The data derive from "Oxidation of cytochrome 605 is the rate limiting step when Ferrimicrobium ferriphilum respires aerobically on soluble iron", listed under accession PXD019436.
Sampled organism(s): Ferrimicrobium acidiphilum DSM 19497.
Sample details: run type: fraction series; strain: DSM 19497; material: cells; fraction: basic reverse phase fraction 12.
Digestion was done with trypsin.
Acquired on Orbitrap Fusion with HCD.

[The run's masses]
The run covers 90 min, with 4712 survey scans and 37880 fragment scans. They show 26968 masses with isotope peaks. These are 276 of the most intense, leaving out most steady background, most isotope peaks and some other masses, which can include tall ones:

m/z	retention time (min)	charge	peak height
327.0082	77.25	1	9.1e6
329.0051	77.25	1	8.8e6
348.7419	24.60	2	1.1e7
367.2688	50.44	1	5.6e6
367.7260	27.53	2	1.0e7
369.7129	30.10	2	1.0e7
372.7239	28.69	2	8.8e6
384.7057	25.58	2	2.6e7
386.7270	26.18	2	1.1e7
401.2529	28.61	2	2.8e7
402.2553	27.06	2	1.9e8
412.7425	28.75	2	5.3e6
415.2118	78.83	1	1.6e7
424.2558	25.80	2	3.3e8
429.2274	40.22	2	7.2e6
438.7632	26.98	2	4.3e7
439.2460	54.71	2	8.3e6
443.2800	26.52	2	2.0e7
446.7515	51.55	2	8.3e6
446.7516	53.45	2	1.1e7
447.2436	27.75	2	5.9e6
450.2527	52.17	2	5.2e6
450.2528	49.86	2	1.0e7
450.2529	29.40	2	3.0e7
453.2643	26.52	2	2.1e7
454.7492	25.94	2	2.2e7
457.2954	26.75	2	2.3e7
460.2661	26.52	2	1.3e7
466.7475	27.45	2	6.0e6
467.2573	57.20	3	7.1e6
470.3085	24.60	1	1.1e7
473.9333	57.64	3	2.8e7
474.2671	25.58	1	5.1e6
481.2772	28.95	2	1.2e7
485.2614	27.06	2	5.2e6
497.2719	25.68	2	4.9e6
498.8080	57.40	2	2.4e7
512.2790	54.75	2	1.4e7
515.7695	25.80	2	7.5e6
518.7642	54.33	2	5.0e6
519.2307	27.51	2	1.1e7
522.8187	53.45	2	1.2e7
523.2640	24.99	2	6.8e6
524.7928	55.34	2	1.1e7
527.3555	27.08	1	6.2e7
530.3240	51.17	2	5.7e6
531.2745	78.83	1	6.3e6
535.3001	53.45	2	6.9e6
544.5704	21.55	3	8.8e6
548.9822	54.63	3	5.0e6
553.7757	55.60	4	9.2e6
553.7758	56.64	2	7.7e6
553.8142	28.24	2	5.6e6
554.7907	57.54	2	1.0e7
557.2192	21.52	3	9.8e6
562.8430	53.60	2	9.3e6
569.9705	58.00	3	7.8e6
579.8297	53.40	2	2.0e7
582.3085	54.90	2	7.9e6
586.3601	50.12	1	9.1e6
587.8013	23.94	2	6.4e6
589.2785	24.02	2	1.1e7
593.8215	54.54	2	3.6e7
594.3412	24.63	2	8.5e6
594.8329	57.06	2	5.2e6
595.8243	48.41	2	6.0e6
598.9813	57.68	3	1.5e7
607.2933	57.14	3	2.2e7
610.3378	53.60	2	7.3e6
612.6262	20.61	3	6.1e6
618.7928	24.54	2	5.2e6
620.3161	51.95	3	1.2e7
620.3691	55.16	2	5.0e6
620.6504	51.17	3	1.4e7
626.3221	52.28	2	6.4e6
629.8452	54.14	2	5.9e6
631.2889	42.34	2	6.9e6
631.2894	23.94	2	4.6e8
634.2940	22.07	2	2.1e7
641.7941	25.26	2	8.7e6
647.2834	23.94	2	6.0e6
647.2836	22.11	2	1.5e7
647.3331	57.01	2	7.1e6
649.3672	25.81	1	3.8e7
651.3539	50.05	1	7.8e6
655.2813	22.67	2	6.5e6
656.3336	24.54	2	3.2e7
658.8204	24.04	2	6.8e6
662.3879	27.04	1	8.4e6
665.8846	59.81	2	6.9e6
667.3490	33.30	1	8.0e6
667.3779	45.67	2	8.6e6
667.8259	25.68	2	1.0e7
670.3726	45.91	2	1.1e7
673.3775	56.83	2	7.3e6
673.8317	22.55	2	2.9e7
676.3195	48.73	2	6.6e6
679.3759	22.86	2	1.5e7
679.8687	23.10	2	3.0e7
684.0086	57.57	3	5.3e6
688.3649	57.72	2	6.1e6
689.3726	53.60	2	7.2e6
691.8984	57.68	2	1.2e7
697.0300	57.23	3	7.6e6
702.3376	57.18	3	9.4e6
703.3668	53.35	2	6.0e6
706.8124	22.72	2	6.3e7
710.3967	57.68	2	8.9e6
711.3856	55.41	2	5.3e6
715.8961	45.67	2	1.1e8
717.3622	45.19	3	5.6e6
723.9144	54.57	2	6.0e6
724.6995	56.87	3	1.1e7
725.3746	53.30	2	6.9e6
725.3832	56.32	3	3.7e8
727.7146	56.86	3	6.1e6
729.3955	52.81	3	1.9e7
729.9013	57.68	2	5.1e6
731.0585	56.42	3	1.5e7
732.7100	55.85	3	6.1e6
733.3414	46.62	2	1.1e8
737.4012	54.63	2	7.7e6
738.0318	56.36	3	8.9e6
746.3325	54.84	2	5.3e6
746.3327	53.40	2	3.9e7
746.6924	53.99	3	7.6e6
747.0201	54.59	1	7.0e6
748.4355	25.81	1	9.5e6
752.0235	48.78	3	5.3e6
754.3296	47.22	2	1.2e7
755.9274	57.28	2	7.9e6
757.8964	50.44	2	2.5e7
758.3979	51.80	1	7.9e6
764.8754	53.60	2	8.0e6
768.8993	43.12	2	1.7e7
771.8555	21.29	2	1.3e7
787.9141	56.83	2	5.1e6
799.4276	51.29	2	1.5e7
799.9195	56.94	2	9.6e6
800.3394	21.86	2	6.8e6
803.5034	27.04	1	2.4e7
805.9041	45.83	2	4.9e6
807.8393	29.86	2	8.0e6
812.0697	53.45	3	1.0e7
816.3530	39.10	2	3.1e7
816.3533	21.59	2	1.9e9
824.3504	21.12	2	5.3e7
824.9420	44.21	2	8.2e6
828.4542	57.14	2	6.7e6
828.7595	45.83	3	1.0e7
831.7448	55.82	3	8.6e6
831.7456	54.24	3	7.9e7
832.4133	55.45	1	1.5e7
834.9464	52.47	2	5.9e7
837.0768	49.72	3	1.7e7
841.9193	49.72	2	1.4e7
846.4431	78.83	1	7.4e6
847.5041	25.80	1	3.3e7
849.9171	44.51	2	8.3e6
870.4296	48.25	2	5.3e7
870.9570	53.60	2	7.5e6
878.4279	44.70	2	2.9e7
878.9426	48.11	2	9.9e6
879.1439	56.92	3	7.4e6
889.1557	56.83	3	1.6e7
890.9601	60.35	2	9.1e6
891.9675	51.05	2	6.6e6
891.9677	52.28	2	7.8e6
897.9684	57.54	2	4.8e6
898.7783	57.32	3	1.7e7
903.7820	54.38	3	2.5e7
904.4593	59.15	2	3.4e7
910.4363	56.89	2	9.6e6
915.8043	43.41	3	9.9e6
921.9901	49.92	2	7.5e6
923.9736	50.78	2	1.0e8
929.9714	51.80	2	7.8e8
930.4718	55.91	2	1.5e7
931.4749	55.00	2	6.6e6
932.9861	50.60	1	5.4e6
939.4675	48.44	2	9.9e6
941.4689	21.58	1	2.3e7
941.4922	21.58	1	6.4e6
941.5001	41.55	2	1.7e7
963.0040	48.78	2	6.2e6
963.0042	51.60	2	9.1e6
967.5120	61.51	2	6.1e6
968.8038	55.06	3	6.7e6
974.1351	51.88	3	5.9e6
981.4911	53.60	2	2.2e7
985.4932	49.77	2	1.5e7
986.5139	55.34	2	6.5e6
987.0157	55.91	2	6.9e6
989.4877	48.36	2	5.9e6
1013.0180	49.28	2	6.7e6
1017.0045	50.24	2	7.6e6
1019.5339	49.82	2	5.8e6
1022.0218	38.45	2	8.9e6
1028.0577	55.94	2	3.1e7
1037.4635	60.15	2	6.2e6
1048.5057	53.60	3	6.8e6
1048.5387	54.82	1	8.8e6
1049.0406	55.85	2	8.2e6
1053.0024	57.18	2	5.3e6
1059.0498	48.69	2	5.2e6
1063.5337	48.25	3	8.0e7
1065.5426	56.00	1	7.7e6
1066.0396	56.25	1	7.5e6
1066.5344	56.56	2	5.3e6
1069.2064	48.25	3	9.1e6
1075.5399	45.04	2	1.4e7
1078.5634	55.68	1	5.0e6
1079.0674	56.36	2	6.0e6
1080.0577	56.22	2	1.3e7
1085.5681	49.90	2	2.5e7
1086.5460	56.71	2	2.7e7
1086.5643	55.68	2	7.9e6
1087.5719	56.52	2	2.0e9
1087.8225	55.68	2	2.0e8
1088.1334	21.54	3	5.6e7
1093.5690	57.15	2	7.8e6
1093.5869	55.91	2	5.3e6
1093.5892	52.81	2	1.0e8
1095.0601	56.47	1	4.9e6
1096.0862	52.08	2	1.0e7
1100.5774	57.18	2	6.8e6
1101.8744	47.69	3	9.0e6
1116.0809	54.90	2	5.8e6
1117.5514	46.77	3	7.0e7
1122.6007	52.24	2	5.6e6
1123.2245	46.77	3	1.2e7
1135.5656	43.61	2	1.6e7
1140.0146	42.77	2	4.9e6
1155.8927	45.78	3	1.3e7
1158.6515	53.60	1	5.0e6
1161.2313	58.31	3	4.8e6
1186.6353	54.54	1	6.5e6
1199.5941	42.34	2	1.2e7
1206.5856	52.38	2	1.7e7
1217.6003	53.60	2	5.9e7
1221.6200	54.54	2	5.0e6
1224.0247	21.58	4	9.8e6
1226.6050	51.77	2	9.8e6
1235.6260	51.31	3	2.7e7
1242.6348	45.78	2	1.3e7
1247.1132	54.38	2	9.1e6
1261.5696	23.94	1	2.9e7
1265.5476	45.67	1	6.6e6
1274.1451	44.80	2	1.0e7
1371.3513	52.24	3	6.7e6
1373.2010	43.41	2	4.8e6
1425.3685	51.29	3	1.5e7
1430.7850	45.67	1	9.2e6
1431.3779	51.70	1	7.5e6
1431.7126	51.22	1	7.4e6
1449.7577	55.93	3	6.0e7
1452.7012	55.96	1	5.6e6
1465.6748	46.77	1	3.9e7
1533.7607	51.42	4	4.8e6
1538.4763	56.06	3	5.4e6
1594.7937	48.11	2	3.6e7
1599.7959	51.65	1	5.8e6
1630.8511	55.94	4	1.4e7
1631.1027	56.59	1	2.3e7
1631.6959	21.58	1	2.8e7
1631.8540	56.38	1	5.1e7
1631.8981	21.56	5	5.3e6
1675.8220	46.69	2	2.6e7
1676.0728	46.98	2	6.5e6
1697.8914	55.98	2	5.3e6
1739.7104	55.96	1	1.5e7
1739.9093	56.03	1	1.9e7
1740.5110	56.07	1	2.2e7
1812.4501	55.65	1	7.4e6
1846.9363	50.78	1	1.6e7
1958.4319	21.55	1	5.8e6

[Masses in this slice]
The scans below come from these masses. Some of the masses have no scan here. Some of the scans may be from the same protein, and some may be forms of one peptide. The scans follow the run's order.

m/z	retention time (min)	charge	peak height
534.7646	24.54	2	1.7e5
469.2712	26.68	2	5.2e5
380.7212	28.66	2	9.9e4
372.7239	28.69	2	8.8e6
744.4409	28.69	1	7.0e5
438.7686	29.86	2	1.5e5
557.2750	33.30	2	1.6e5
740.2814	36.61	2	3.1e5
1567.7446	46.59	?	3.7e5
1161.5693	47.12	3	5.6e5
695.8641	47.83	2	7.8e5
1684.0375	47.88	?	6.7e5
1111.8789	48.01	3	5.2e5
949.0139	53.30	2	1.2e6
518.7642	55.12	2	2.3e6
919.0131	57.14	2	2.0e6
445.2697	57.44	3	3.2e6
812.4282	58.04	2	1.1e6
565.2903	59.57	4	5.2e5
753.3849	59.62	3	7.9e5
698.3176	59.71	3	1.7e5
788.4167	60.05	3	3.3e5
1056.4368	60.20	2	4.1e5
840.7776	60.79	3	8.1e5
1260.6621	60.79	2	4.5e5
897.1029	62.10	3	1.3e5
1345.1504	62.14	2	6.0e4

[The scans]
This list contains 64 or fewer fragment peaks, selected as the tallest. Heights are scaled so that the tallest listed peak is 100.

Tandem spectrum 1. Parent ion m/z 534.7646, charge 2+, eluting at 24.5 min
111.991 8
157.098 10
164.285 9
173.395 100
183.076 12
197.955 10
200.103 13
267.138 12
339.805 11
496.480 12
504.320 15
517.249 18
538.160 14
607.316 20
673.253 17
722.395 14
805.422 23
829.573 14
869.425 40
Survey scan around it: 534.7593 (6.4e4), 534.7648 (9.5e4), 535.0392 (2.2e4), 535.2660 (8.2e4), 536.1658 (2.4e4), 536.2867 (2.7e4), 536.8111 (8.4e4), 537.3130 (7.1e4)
Annotated peaks: 504.320 is y(4) | 722.395 is y(6) | 869.425 is y(7) | 200.103 is b(2) | 805.422 is y(7)-CH4SO | 183.076 is b(2)-NH3
Possible identities:
- AQM(+15.99)AM(+15.99)PFLK (confidence 0.90)
Protein: Uncharacterized protein (FEAC_18960, A0A0D8FVY4)

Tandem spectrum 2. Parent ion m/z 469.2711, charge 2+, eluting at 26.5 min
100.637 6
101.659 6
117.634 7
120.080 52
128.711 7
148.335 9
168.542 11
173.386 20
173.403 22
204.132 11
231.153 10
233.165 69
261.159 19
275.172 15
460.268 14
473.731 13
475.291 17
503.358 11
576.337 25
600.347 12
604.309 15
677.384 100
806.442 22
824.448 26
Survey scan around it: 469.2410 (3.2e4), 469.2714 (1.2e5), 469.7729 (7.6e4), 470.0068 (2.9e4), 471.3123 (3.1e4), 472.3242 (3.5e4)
Annotated peaks: 204.132 is y(2) | 275.172 is y(3) | 475.291 is y(5) | 576.337 is y(6) | 677.384 is y(7) | 824.448 is y(8) | 261.159 is b(2) | 806.442 is y(8)-H2O | 233.165 is a(2) | 460.268 is prec-H2O++ | 120.080 is Imm-F
Possible identities:
- LFTTSLAGK (confidence 0.99)
Protein: Undecaprenyl-phosphate mannosyltransferase (FEAC_03130, A0A0D8FXR4)

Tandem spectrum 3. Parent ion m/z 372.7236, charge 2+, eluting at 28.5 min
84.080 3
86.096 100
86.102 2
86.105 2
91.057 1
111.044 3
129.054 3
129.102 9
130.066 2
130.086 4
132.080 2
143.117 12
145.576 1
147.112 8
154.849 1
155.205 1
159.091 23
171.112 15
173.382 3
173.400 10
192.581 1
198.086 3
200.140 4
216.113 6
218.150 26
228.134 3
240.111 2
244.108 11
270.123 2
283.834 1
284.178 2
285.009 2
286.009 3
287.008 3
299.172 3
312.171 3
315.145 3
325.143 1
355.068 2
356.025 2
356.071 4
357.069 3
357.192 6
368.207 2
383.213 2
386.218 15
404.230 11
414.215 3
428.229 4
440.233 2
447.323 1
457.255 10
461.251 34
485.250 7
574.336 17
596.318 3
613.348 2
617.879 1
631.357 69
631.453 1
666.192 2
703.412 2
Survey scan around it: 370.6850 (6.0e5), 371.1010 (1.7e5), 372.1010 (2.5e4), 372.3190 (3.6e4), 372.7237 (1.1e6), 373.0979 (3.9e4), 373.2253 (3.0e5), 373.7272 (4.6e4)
Annotated peaks: 147.112 is y(1) | 218.150 is y(2) | 404.230 is y(3) | 461.251 is y(4) | 574.336 is y(5) | 631.357 is y(6) | 171.112 is b(2) | 129.102 is y(1)-H2O | 130.086 is y(1)-NH3 | 200.140 is y(2)-H2O | 386.218 is y(3)-H2O | 143.117 is a(2) | 216.113 is int GW-CO | 228.134 is int GLG | 244.108 is int GW | 315.145 is int GWA | 357.192 is int LGW | 414.215 is int GLGW | 428.229 is int LGWA | 84.080 is Imm-K-NH3 | 86.096 is Imm-L/I | 159.091 is Imm-W
Possible identities:
- LGLGWAK (confidence 0.99)
Protein: Glutathione-independent formaldehyde dehydrogenase (fdhA, A0A0D8FW21)

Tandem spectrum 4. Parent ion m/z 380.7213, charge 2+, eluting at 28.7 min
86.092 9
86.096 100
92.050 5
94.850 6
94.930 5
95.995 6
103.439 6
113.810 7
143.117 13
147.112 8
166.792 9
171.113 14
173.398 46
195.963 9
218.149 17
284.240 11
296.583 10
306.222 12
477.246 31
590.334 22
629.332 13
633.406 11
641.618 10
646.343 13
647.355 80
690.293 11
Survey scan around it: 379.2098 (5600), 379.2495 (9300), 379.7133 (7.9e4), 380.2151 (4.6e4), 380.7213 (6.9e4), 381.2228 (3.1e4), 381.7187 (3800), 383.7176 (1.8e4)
Compared with scan 3, the neutral mass is about 16.00 Da heavier. Shared peaks include scan 3's b(2), y(1) and y(2). Shifted by that mass: that scan's y(4) to 477.246, y(5) to 590.334, y(6) to 647.355.
Annotated peaks: 147.112 is y(1) | 218.149 is y(2) | 477.246 is y(4) | 590.334 is y(5) | 647.355 is y(6) | 171.113 is b(2) | 143.117 is a(2) | 86.096 is Imm-L/I
Possible identities:
- LGLGW(+15.99)AK (confidence 0.75)
Protein: Glutathione-independent formaldehyde dehydrogenase (fdhA, A0A0D8FW21), if the peptide is right

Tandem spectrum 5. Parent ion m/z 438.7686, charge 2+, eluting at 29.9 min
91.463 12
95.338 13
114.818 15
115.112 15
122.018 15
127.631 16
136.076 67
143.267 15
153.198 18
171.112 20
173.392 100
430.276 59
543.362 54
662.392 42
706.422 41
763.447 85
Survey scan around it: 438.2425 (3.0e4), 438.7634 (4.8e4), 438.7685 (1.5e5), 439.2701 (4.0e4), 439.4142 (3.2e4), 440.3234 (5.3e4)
Annotated peaks: 430.276 is y(4) | 543.362 is y(5) | 706.422 is y(6) | 763.447 is y(7) | 171.112 is b(2) | 136.076 is Imm-Y
Possible identities:
- LGYLAAIR (confidence 0.99)
Protein: Undecaprenyl-phosphate mannosyltransferase (FEAC_03130, A0A0D8FXR4)

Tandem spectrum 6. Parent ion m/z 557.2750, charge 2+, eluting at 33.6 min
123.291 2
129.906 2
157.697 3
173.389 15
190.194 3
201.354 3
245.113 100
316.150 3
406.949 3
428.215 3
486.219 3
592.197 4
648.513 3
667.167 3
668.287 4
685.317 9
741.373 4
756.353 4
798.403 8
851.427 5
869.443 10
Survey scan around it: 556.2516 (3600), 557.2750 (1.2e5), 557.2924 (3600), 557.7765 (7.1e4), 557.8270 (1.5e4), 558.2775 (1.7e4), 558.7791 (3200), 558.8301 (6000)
Annotated peaks: 245.113 is y(2) | 316.150 is y(3) | 685.317 is b(7) | 798.403 is b(8) | 869.443 is b(9) | 668.287 is b(7)-NH3 | 851.427 is b(9)-H2O
Possible identities:
- QALEGGELAPE (confidence 0.80)
Protein: 30S ribosomal protein S1 (rpsA, A0A0D8FSJ1), if the peptide is right

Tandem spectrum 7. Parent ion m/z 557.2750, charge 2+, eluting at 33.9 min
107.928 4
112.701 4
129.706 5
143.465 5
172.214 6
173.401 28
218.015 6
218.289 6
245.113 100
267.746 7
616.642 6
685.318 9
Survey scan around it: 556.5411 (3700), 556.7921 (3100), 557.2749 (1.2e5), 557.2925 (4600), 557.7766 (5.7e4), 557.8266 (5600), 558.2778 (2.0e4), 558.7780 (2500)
Annotated peaks: 245.113 is y(2) | 685.318 is b(7)
Possible identities:
- QALEGGELAPE (confidence 0.60)
Protein: 30S ribosomal protein S1 (rpsA, A0A0D8FSJ1), if the peptide is right

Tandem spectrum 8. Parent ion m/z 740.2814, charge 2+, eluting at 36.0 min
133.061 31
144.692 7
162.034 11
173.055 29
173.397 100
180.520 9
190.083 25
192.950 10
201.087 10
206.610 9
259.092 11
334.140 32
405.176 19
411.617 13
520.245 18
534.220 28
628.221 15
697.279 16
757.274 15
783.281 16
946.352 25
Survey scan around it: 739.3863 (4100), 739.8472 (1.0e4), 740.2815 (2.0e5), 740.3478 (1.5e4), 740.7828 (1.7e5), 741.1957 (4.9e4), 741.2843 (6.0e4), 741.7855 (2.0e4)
Annotated peaks: 133.061 is y(1) | 190.083 is y(2) | 783.281 is y(7) | 946.352 is y(8) | 334.140 is b(3) | 405.176 is b(4) | 534.220 is b(5) | 697.279 is b(6) | 173.055 is y(2)-NH3 | 201.087 is int AE | 259.092 is int EE
Possible identities:
- DAFAEYGYDEEGN (confidence 0.99)
Protein: 30S ribosomal protein S1 (rpsA, A0A0D8FSJ1)

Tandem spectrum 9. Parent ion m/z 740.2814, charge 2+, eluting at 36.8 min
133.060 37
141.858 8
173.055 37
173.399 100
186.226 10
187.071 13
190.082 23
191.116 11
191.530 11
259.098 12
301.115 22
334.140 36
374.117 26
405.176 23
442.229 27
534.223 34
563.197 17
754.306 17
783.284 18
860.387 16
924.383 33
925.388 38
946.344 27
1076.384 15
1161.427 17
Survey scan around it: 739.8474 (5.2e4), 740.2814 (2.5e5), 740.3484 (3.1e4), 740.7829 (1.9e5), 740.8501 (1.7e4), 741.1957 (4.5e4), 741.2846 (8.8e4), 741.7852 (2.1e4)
The same precursor as scan 8. Recurring here: scan 8's b(3), b(4), b(5), y(1), y(2), y(7) and y(8).
Annotated peaks: 133.060 is y(1) | 190.082 is y(2) | 563.197 is y(5) | 783.284 is y(7) | 946.344 is y(8) | 187.071 is b(2) | 334.140 is b(3) | 405.176 is b(4) | 534.223 is b(5) | 754.306 is b(7) | 1161.427 is b(10) | 173.055 is y(2)-NH3 | 301.115 is y(3)-H2O | 374.117 is int DEE
Possible identities:
- DAFAEYGYDEEGN (confidence 0.99)
Protein: 30S ribosomal protein S1 (rpsA, A0A0D8FSJ1)

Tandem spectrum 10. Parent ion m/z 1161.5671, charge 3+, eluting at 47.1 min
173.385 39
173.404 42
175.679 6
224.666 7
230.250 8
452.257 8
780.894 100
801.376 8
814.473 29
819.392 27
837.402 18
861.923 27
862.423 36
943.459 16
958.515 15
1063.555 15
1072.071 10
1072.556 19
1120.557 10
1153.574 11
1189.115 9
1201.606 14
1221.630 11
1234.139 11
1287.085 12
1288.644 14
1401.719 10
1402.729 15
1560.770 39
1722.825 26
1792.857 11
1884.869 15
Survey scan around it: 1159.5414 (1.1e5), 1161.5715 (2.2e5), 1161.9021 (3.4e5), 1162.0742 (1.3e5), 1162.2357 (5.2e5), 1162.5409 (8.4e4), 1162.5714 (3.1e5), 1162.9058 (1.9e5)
Annotated peaks: no assignments
Possible identities: none found

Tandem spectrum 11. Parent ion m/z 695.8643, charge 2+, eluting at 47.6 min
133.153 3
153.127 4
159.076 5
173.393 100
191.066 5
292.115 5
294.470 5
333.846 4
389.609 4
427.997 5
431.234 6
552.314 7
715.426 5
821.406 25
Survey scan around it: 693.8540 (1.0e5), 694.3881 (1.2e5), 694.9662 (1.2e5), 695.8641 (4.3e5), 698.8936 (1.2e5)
Annotated peaks: 191.066 is y(2) | 292.115 is y(3) | 821.406 is y(8) | 552.314 is b(7)-H2O
Possible identities:
- AGASLGIPGLYVTGD (confidence 0.60)
Protein: Glutathione-independent formaldehyde dehydrogenase (fdhA, A0A0D8FW21), if the peptide is right

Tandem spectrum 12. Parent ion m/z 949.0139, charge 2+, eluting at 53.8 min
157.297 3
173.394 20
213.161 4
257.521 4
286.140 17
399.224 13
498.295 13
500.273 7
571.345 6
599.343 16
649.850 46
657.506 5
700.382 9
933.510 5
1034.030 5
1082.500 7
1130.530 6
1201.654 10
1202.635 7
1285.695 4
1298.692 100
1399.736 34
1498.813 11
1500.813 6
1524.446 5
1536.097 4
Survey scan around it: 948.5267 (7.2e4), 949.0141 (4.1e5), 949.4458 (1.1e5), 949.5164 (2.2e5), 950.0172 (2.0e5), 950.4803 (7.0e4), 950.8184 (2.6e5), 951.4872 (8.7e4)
Annotated peaks: 1201.654 is y(12) | 1298.692 is y(13) | 649.850 is y(13)++ | 1399.736 is y(14) | 700.382 is y(14)++ | 1498.813 is y(15) | 286.140 is b(3) | 399.224 is b(4) | 498.295 is b(5) | 599.343 is b(6) | 571.345 is a(6) | 213.161 is int IV
Possible identities:
- DGIIVTPPLSAGC(+57.02)LAGVTR (confidence 0.90)
Protein: Branched-chain-amino-acid aminotransferase (ilvE1, A0A0D8FYM5)

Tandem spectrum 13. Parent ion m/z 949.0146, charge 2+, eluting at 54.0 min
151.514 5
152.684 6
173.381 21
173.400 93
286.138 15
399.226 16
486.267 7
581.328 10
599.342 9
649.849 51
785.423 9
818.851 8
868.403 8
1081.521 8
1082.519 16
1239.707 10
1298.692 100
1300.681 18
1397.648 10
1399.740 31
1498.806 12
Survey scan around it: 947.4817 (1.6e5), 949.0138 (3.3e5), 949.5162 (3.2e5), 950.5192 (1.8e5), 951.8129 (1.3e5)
Same precursor as scan 12 and at about the same time. Shared peaks include that scan's b(3), b(4), b(6), y(13), y(13)++, y(14) and y(15).
Annotated peaks: 1298.692 is y(13) | 649.849 is y(13)++ | 1399.740 is y(14) | 1498.806 is y(15) | 286.138 is b(3) | 399.226 is b(4) | 599.342 is b(6) | 486.267 is y(5)-NH3 | 581.328 is b(6)-H2O
Possible identities:
- DGIIVTPPLSAGC(+57.02)LAGVTR (confidence 0.60)
Protein: Branched-chain-amino-acid aminotransferase (ilvE1, A0A0D8FYM5), if the peptide is right

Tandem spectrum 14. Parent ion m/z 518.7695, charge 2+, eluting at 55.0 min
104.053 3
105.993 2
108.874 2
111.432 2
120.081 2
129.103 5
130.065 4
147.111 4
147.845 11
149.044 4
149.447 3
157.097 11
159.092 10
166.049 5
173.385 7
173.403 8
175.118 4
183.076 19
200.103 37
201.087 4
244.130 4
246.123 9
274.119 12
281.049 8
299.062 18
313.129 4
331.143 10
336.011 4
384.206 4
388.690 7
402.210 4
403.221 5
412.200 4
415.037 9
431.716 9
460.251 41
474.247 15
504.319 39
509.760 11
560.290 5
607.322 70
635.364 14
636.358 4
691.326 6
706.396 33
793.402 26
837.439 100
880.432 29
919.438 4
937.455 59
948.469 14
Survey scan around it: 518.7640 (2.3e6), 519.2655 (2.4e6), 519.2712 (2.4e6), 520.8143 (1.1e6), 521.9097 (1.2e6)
Relative to scan 1, the neutral mass is about 31.99 Da lighter. The peaks in common include scan 1's b(2) and y(4). Shifted by that mass: that scan's y(7) to 837.439.
Annotated peaks: 147.111 is y(1) | 504.319 is y(4) | 635.364 is y(5) | 706.396 is y(6) | 837.439 is y(7) | 200.103 is b(2) | 331.143 is b(3) | 129.103 is y(1)-H2O | 948.469 is y(8)-NH3 | 183.076 is b(2)-NH3 | 313.129 is b(3)-H2O | 509.760 is prec-H2O++ | 104.053 is Imm-M | 120.081 is Imm-F
Possible identities:
- AQMAMPFLK (confidence 0.99)
Protein: Uncharacterized protein (FEAC_18960, A0A0D8FVY4)
Another precursor seems to contribute: VGSWFGVER (2+, m/z 518.76): 157.097 is b(2) | 175.118 is y(1) | 244.130 is b(3) | 460.251 is y(4) | 607.322 is y(5) | 793.402 is y(6) | 880.432 is y(7) | 937.455 is y(8)

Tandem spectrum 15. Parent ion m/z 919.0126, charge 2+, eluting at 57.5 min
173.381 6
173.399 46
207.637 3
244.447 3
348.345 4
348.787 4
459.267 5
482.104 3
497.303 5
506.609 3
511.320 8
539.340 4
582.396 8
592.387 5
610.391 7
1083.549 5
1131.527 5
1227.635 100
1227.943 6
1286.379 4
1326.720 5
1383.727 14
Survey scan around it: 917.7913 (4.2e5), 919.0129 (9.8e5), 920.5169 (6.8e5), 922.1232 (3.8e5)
Annotated peaks: 459.267 is y(5) | 1227.635 is y(13) | 1326.720 is y(14) | 1383.727 is y(15) | 511.320 is b(6) | 610.391 is b(7) | 592.387 is b(7)-H2O | 582.396 is a(7)
Possible identities:
- AVLGLGVPQ(+0.98)ATAIADAAAAR (confidence 0.50)
Protein: Putative oxidoreductase (FEAC_05060, A0A0D8FWX2), if the peptide is right

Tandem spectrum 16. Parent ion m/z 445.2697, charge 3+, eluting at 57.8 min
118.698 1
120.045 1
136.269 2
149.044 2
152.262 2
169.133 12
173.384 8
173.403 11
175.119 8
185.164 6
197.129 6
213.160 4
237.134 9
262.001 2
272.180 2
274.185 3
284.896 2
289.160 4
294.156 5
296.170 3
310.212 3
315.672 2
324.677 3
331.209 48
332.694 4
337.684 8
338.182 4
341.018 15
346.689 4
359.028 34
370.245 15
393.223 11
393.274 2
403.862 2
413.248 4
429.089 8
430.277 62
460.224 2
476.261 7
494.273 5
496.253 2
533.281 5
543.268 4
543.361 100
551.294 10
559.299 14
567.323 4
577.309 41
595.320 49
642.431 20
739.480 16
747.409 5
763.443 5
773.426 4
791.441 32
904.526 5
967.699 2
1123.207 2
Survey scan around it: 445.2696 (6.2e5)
Annotated peaks: 175.119 is y(1) | 274.185 is y(2) | 331.209 is y(3) | 430.277 is y(4) | 543.361 is y(5) | 642.431 is y(6) | 739.480 is y(7) | 370.245 is y(7)++ | 237.134 is b(2) | 294.156 is b(3) | 393.223 is b(4) | 494.273 is b(5) | 595.320 is b(6) | 346.689 is b(7)++ | 791.441 is b(8) | 904.526 is b(9) | 413.248 is y(4)-NH3 | 476.261 is b(5)-H2O | 577.309 is b(6)-H2O | 289.160 is b(6)-H2O++ | 337.684 is b(7)-H2O++ | 773.426 is b(8)-H2O | 567.323 is a(6) | 763.443 is a(8) | 169.133 is int PV-CO | 185.164 is int VI-CO | 197.129 is int PV | 213.160 is int VI | 310.212 is int PVI
Possible identities:
- VHGVTTPVIVGVR (confidence 0.99)
Protein: Uncharacterized protein (FEAC_18960, A0A0D8FVY4)

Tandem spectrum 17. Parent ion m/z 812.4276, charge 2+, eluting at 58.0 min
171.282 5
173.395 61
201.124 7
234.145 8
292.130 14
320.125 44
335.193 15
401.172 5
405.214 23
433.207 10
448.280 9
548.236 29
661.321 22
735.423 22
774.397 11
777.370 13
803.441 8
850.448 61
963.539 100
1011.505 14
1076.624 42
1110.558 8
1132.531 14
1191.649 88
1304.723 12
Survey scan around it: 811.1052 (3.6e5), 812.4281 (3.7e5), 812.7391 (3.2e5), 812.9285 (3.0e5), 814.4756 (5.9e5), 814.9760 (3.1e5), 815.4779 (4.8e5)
Annotated peaks: 234.145 is y(2) | 335.193 is y(3) | 448.280 is y(4) | 735.423 is y(7) | 850.448 is y(8) | 963.539 is y(9) | 1076.624 is y(10) | 1191.649 is y(11) | 1304.723 is y(12) | 320.125 is b(3) | 433.207 is b(4) | 548.236 is b(5) | 661.321 is b(6) | 774.397 is b(7) | 292.130 is a(3) | 405.214 is a(4) | 201.124 is int SL
Possible identities:
- FGDIN(+0.98)ILDSSLLTSK (confidence 0.99)
Protein: Uncharacterized protein (FEAC_18960, A0A0D8FVY4)

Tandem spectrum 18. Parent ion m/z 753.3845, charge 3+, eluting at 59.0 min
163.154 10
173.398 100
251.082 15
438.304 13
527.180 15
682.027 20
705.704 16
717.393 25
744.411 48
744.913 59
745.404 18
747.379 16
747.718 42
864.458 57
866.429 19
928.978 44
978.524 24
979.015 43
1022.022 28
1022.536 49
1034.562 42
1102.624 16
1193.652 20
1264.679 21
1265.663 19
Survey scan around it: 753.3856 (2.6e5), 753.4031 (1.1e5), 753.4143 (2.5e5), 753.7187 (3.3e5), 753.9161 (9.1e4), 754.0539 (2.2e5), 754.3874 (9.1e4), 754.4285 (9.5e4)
Annotated peaks: 745.404 is y(14)++ | 864.458 is y(16)++ | 928.978 is y(17)++ | 1022.022 is y(19)++ | 747.379 is prec-H2O+++ | 747.718 is prec-H2O+++ isotope
Possible identities:
- SGASVETHYHSTGGVQLSSIIK (confidence 0.60)
Protein: Uncharacterized protein (FEAC_18960, A0A0D8FVY4), if the peptide is right

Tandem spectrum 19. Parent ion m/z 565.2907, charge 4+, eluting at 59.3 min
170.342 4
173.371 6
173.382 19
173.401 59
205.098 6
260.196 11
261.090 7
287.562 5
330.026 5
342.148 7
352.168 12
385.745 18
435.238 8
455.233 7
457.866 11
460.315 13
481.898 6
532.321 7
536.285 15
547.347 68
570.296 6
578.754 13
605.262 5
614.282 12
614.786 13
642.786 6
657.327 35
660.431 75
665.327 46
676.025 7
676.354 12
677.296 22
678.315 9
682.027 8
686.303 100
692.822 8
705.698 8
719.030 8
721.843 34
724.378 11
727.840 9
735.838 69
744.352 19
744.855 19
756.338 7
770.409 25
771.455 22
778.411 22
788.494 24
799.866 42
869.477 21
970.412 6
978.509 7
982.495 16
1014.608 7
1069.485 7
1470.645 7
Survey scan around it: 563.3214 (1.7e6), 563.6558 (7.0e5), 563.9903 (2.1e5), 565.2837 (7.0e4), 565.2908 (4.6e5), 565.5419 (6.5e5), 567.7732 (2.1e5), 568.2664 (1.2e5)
Annotated peaks: 260.196 is y(2) | 460.315 is y(4) | 547.347 is y(5) | 660.431 is y(6) | 788.494 is y(7) | 978.509 is y(18)++ | 724.378 is y(21)+++ | 1069.485 is b(10) | 578.754 is b(11)++ | 686.303 is b(14)++ | 457.866 is b(14)+++ | 1470.645 is b(15) | 735.838 is b(15)++ | 799.866 is b(16)++ | 771.455 is y(7)-NH3 | 385.745 is y(7)-H2O++ | 614.282 is b(7)-H2O | 677.296 is b(14)-H2O++
Possible identities:
- SGASVETHYHSTGGVQLSSIIK (confidence 0.90)
Protein: Uncharacterized protein (FEAC_18960, A0A0D8FVY4)
Another precursor seems to contribute: FGFIETPYR (2+, m/z 565.29): 205.098 is b(2) | 352.168 is b(3) | 435.238 is y(3) | 536.285 is y(4) | 665.327 is y(5) | 778.411 is y(6)

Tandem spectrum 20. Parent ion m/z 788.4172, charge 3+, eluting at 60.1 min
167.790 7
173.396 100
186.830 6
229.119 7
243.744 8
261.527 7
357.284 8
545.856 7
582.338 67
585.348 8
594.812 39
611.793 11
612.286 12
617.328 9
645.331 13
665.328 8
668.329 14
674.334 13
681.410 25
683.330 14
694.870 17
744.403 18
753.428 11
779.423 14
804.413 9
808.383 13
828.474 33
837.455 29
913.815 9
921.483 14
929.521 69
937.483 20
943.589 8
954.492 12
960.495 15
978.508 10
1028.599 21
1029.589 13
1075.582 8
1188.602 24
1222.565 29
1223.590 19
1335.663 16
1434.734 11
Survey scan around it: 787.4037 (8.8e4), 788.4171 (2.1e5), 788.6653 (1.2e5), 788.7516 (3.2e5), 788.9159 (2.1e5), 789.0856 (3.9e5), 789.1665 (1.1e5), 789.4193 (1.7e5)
Annotated peaks: 582.338 is y(5) | 681.410 is y(6) | 828.474 is y(7) | 929.521 is y(8) | 1028.599 is y(9) | 808.383 is b(8) | 921.483 is b(9) | 978.508 is b(10) | 1222.565 is b(12) | 611.793 is b(12)++ | 1335.663 is b(13) | 668.329 is b(13)++ | 1434.734 is b(14) | 960.495 is b(10)-H2O | 229.119 is int ID
Possible identities:
- LHIDSGNALGDELVTFVPNPVR (confidence 0.90)
Protein: Bacterial membrane flanked domain protein (FEAC_25270, A0A0D8FR65)

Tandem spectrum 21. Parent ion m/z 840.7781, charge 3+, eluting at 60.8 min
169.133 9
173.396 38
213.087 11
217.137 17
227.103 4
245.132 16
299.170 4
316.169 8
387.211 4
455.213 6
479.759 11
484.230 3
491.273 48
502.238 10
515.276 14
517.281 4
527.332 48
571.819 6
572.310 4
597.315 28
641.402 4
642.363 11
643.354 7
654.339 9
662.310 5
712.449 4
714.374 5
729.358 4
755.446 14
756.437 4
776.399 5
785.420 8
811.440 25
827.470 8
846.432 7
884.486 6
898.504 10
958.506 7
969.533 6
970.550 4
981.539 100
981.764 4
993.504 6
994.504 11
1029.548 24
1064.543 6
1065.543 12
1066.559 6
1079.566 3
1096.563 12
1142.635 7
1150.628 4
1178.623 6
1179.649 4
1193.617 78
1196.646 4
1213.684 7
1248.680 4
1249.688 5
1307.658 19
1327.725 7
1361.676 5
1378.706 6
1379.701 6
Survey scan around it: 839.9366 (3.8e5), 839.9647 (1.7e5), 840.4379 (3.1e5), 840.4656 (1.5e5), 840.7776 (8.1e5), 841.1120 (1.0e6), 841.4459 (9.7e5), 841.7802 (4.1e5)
Annotated peaks: 527.332 is y(5) | 642.363 is y(6) | 755.446 is y(7) | 884.486 is y(8) | 981.539 is y(9) | 491.273 is y(9)++ | 1096.563 is y(10) | 1193.617 is y(11) | 597.315 is y(11)++ | 1307.658 is y(12) | 654.339 is y(12)++ | 1378.706 is y(13) | 245.132 is b(2) | 316.169 is b(3) | 387.211 is b(4) | 502.238 is b(5) | 811.440 is b(8) | 958.506 is b(9) | 1029.548 is b(10) | 1142.635 is b(11) | 1213.684 is b(12) | 1327.725 is b(13) | 1361.676 is y(13)-NH3 | 846.432 is y(16)-H2O++ | 484.230 is b(5)-H2O | 217.137 is a(2) | 213.087 is int DP | 227.103 is int PE | 299.170 is int LAN | 455.213 is int DPEI | 641.402 is int PIVFAL | 1379.701 is y(13) isotope
Possible identities:
- LMAADPIVFALANPDPEIDPALAR (confidence 0.99)
Protein: NAD-dependent malic enzyme (FEAC_08740, A0A0D8FVY8)

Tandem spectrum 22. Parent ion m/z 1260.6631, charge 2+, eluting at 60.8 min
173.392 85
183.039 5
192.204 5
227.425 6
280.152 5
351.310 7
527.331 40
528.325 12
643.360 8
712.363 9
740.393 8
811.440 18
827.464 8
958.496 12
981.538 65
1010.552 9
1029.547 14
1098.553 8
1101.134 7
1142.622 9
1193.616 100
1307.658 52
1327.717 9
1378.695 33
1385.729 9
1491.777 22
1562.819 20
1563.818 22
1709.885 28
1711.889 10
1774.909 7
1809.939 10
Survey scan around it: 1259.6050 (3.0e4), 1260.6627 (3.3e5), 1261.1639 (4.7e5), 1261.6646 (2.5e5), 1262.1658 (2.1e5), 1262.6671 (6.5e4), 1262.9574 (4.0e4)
The same neutral mass as scan 21, at another charge and at about the same time. The peaks in common include that scan's b(10), b(11), b(13), y(5), y(9), y(11), y(12) and y(13).
Annotated peaks: 527.331 is y(5) | 981.538 is y(9) | 1193.616 is y(11) | 1307.658 is y(12) | 1378.695 is y(13) | 1491.777 is y(14) | 1562.819 is y(15) | 1709.885 is y(16) | 712.363 is b(7) | 811.440 is b(8) | 958.496 is b(9) | 1029.547 is b(10) | 1142.622 is b(11) | 1327.717 is b(13) | 1563.818 is y(15) isotope
Possible identities:
- LMAADPIVFALANPDPEIDPALAR (confidence 0.90)
Protein: NAD-dependent malic enzyme (FEAC_08740, A0A0D8FVY8)

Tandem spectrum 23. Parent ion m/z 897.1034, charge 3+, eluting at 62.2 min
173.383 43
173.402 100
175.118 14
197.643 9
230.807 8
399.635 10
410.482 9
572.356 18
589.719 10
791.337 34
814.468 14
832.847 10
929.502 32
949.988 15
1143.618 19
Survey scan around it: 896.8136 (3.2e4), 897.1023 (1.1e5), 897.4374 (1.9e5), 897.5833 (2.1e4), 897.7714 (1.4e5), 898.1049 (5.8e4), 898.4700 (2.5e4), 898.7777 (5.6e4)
Annotated peaks: 175.118 is y(1) | 572.356 is y(5) | 814.468 is y(7) | 929.502 is y(8) | 1143.618 is y(10) | 949.988 is y(17)++ | 791.337 is b(7)
Possible identities:
- FGDVDAWPVC(+57.02)LASQDVDEIVQAVR (confidence 0.90)
Protein: NAD-dependent malic enzyme (FEAC_08740, A0A0D8FVY8)

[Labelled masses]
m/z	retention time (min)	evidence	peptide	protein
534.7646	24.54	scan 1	AQM(+15.99)AM(+15.99)PFLK	Uncharacterized protein (A0A0D8FVY4)
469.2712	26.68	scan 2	LFTTSLAGK	Undecaprenyl-phosphate mannosyltransferase (A0A0D8FXR4)
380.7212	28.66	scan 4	LGLGW(+15.99)AK (uncertain)	fdhA, if the peptide is right
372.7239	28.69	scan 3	LGLGWAK	fdhA
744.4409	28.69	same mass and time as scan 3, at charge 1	LGLGWAK	fdhA
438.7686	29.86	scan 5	LGYLAAIR	Undecaprenyl-phosphate mannosyltransferase (A0A0D8FXR4)
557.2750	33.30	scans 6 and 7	QALEGGELAPE (uncertain)	rpsA, if the peptide is right
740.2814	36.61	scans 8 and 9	DAFAEYGYDEEGN	rpsA
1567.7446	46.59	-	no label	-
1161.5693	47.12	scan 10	no label	-
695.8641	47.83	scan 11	AGASLGIPGLYVTGD (uncertain)	fdhA, if the peptide is right
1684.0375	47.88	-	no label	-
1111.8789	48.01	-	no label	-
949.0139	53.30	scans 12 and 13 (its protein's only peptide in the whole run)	DGIIVTPPLSAGC(+57.02)LAGVTR	ilvE1 (rests on one peptide)
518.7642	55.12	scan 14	AQMAMPFLK	Uncharacterized protein (A0A0D8FVY4)
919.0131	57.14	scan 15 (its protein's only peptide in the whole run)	AVLGLGVPQ(+0.98)ATAIADAAAAR (uncertain)	Putative oxidoreductase (A0A0D8FWX2), if the peptide is right (rests on one peptide)
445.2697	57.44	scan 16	VHGVTTPVIVGVR	Uncharacterized protein (A0A0D8FVY4)
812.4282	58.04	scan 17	FGDIN(+0.98)ILDSSLLTSK	Uncharacterized protein (A0A0D8FVY4)
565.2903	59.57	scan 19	SGASVETHYHSTGGVQLSSIIK	Uncharacterized protein (A0A0D8FVY4)
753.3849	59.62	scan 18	SGASVETHYHSTGGVQLSSIIK (uncertain)	Uncharacterized protein (A0A0D8FVY4), if the peptide is right
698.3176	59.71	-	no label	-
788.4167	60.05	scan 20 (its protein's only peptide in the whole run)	LHIDSGNALGDELVTFVPNPVR	Bacterial membrane flanked domain protein (A0A0D8FR65) (rests on one peptide)
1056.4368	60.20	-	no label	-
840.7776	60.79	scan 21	LMAADPIVFALANPDPEIDPALAR	NAD-dependent malic enzyme (A0A0D8FVY8)
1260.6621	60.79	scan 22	LMAADPIVFALANPDPEIDPALAR	NAD-dependent malic enzyme (A0A0D8FVY8)
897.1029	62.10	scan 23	FGDVDAWPVC(+57.02)LASQDVDEIVQAVR	NAD-dependent malic enzyme (A0A0D8FVY8)
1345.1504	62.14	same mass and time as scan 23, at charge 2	FGDVDAWPVC(+57.02)LASQDVDEIVQAVR	NAD-dependent malic enzyme (A0A0D8FVY8)

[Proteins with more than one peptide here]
- Scans 1, 14, 16, 17 and 19: 4 peptides of Uncharacterized protein (FEAC_18960, A0A0D8FVY4). These scans cover residues 399-411, 498-519, 527-541 and 554-562 of its 954 residues. Scan 18 may belong here too.
- Scans 2 and 5: 2 peptides of Undecaprenyl-phosphate mannosyltransferase (FEAC_03130, A0A0D8FXR4). These scans cover residues 105-112 and 191-199 of its 267 residues.
- Scans 21, 22 and 23: 2 peptides of NAD-dependent malic enzyme (FEAC_08740, A0A0D8FVY8). These scans cover residues 174-197 and 349-372 of its 460 residues.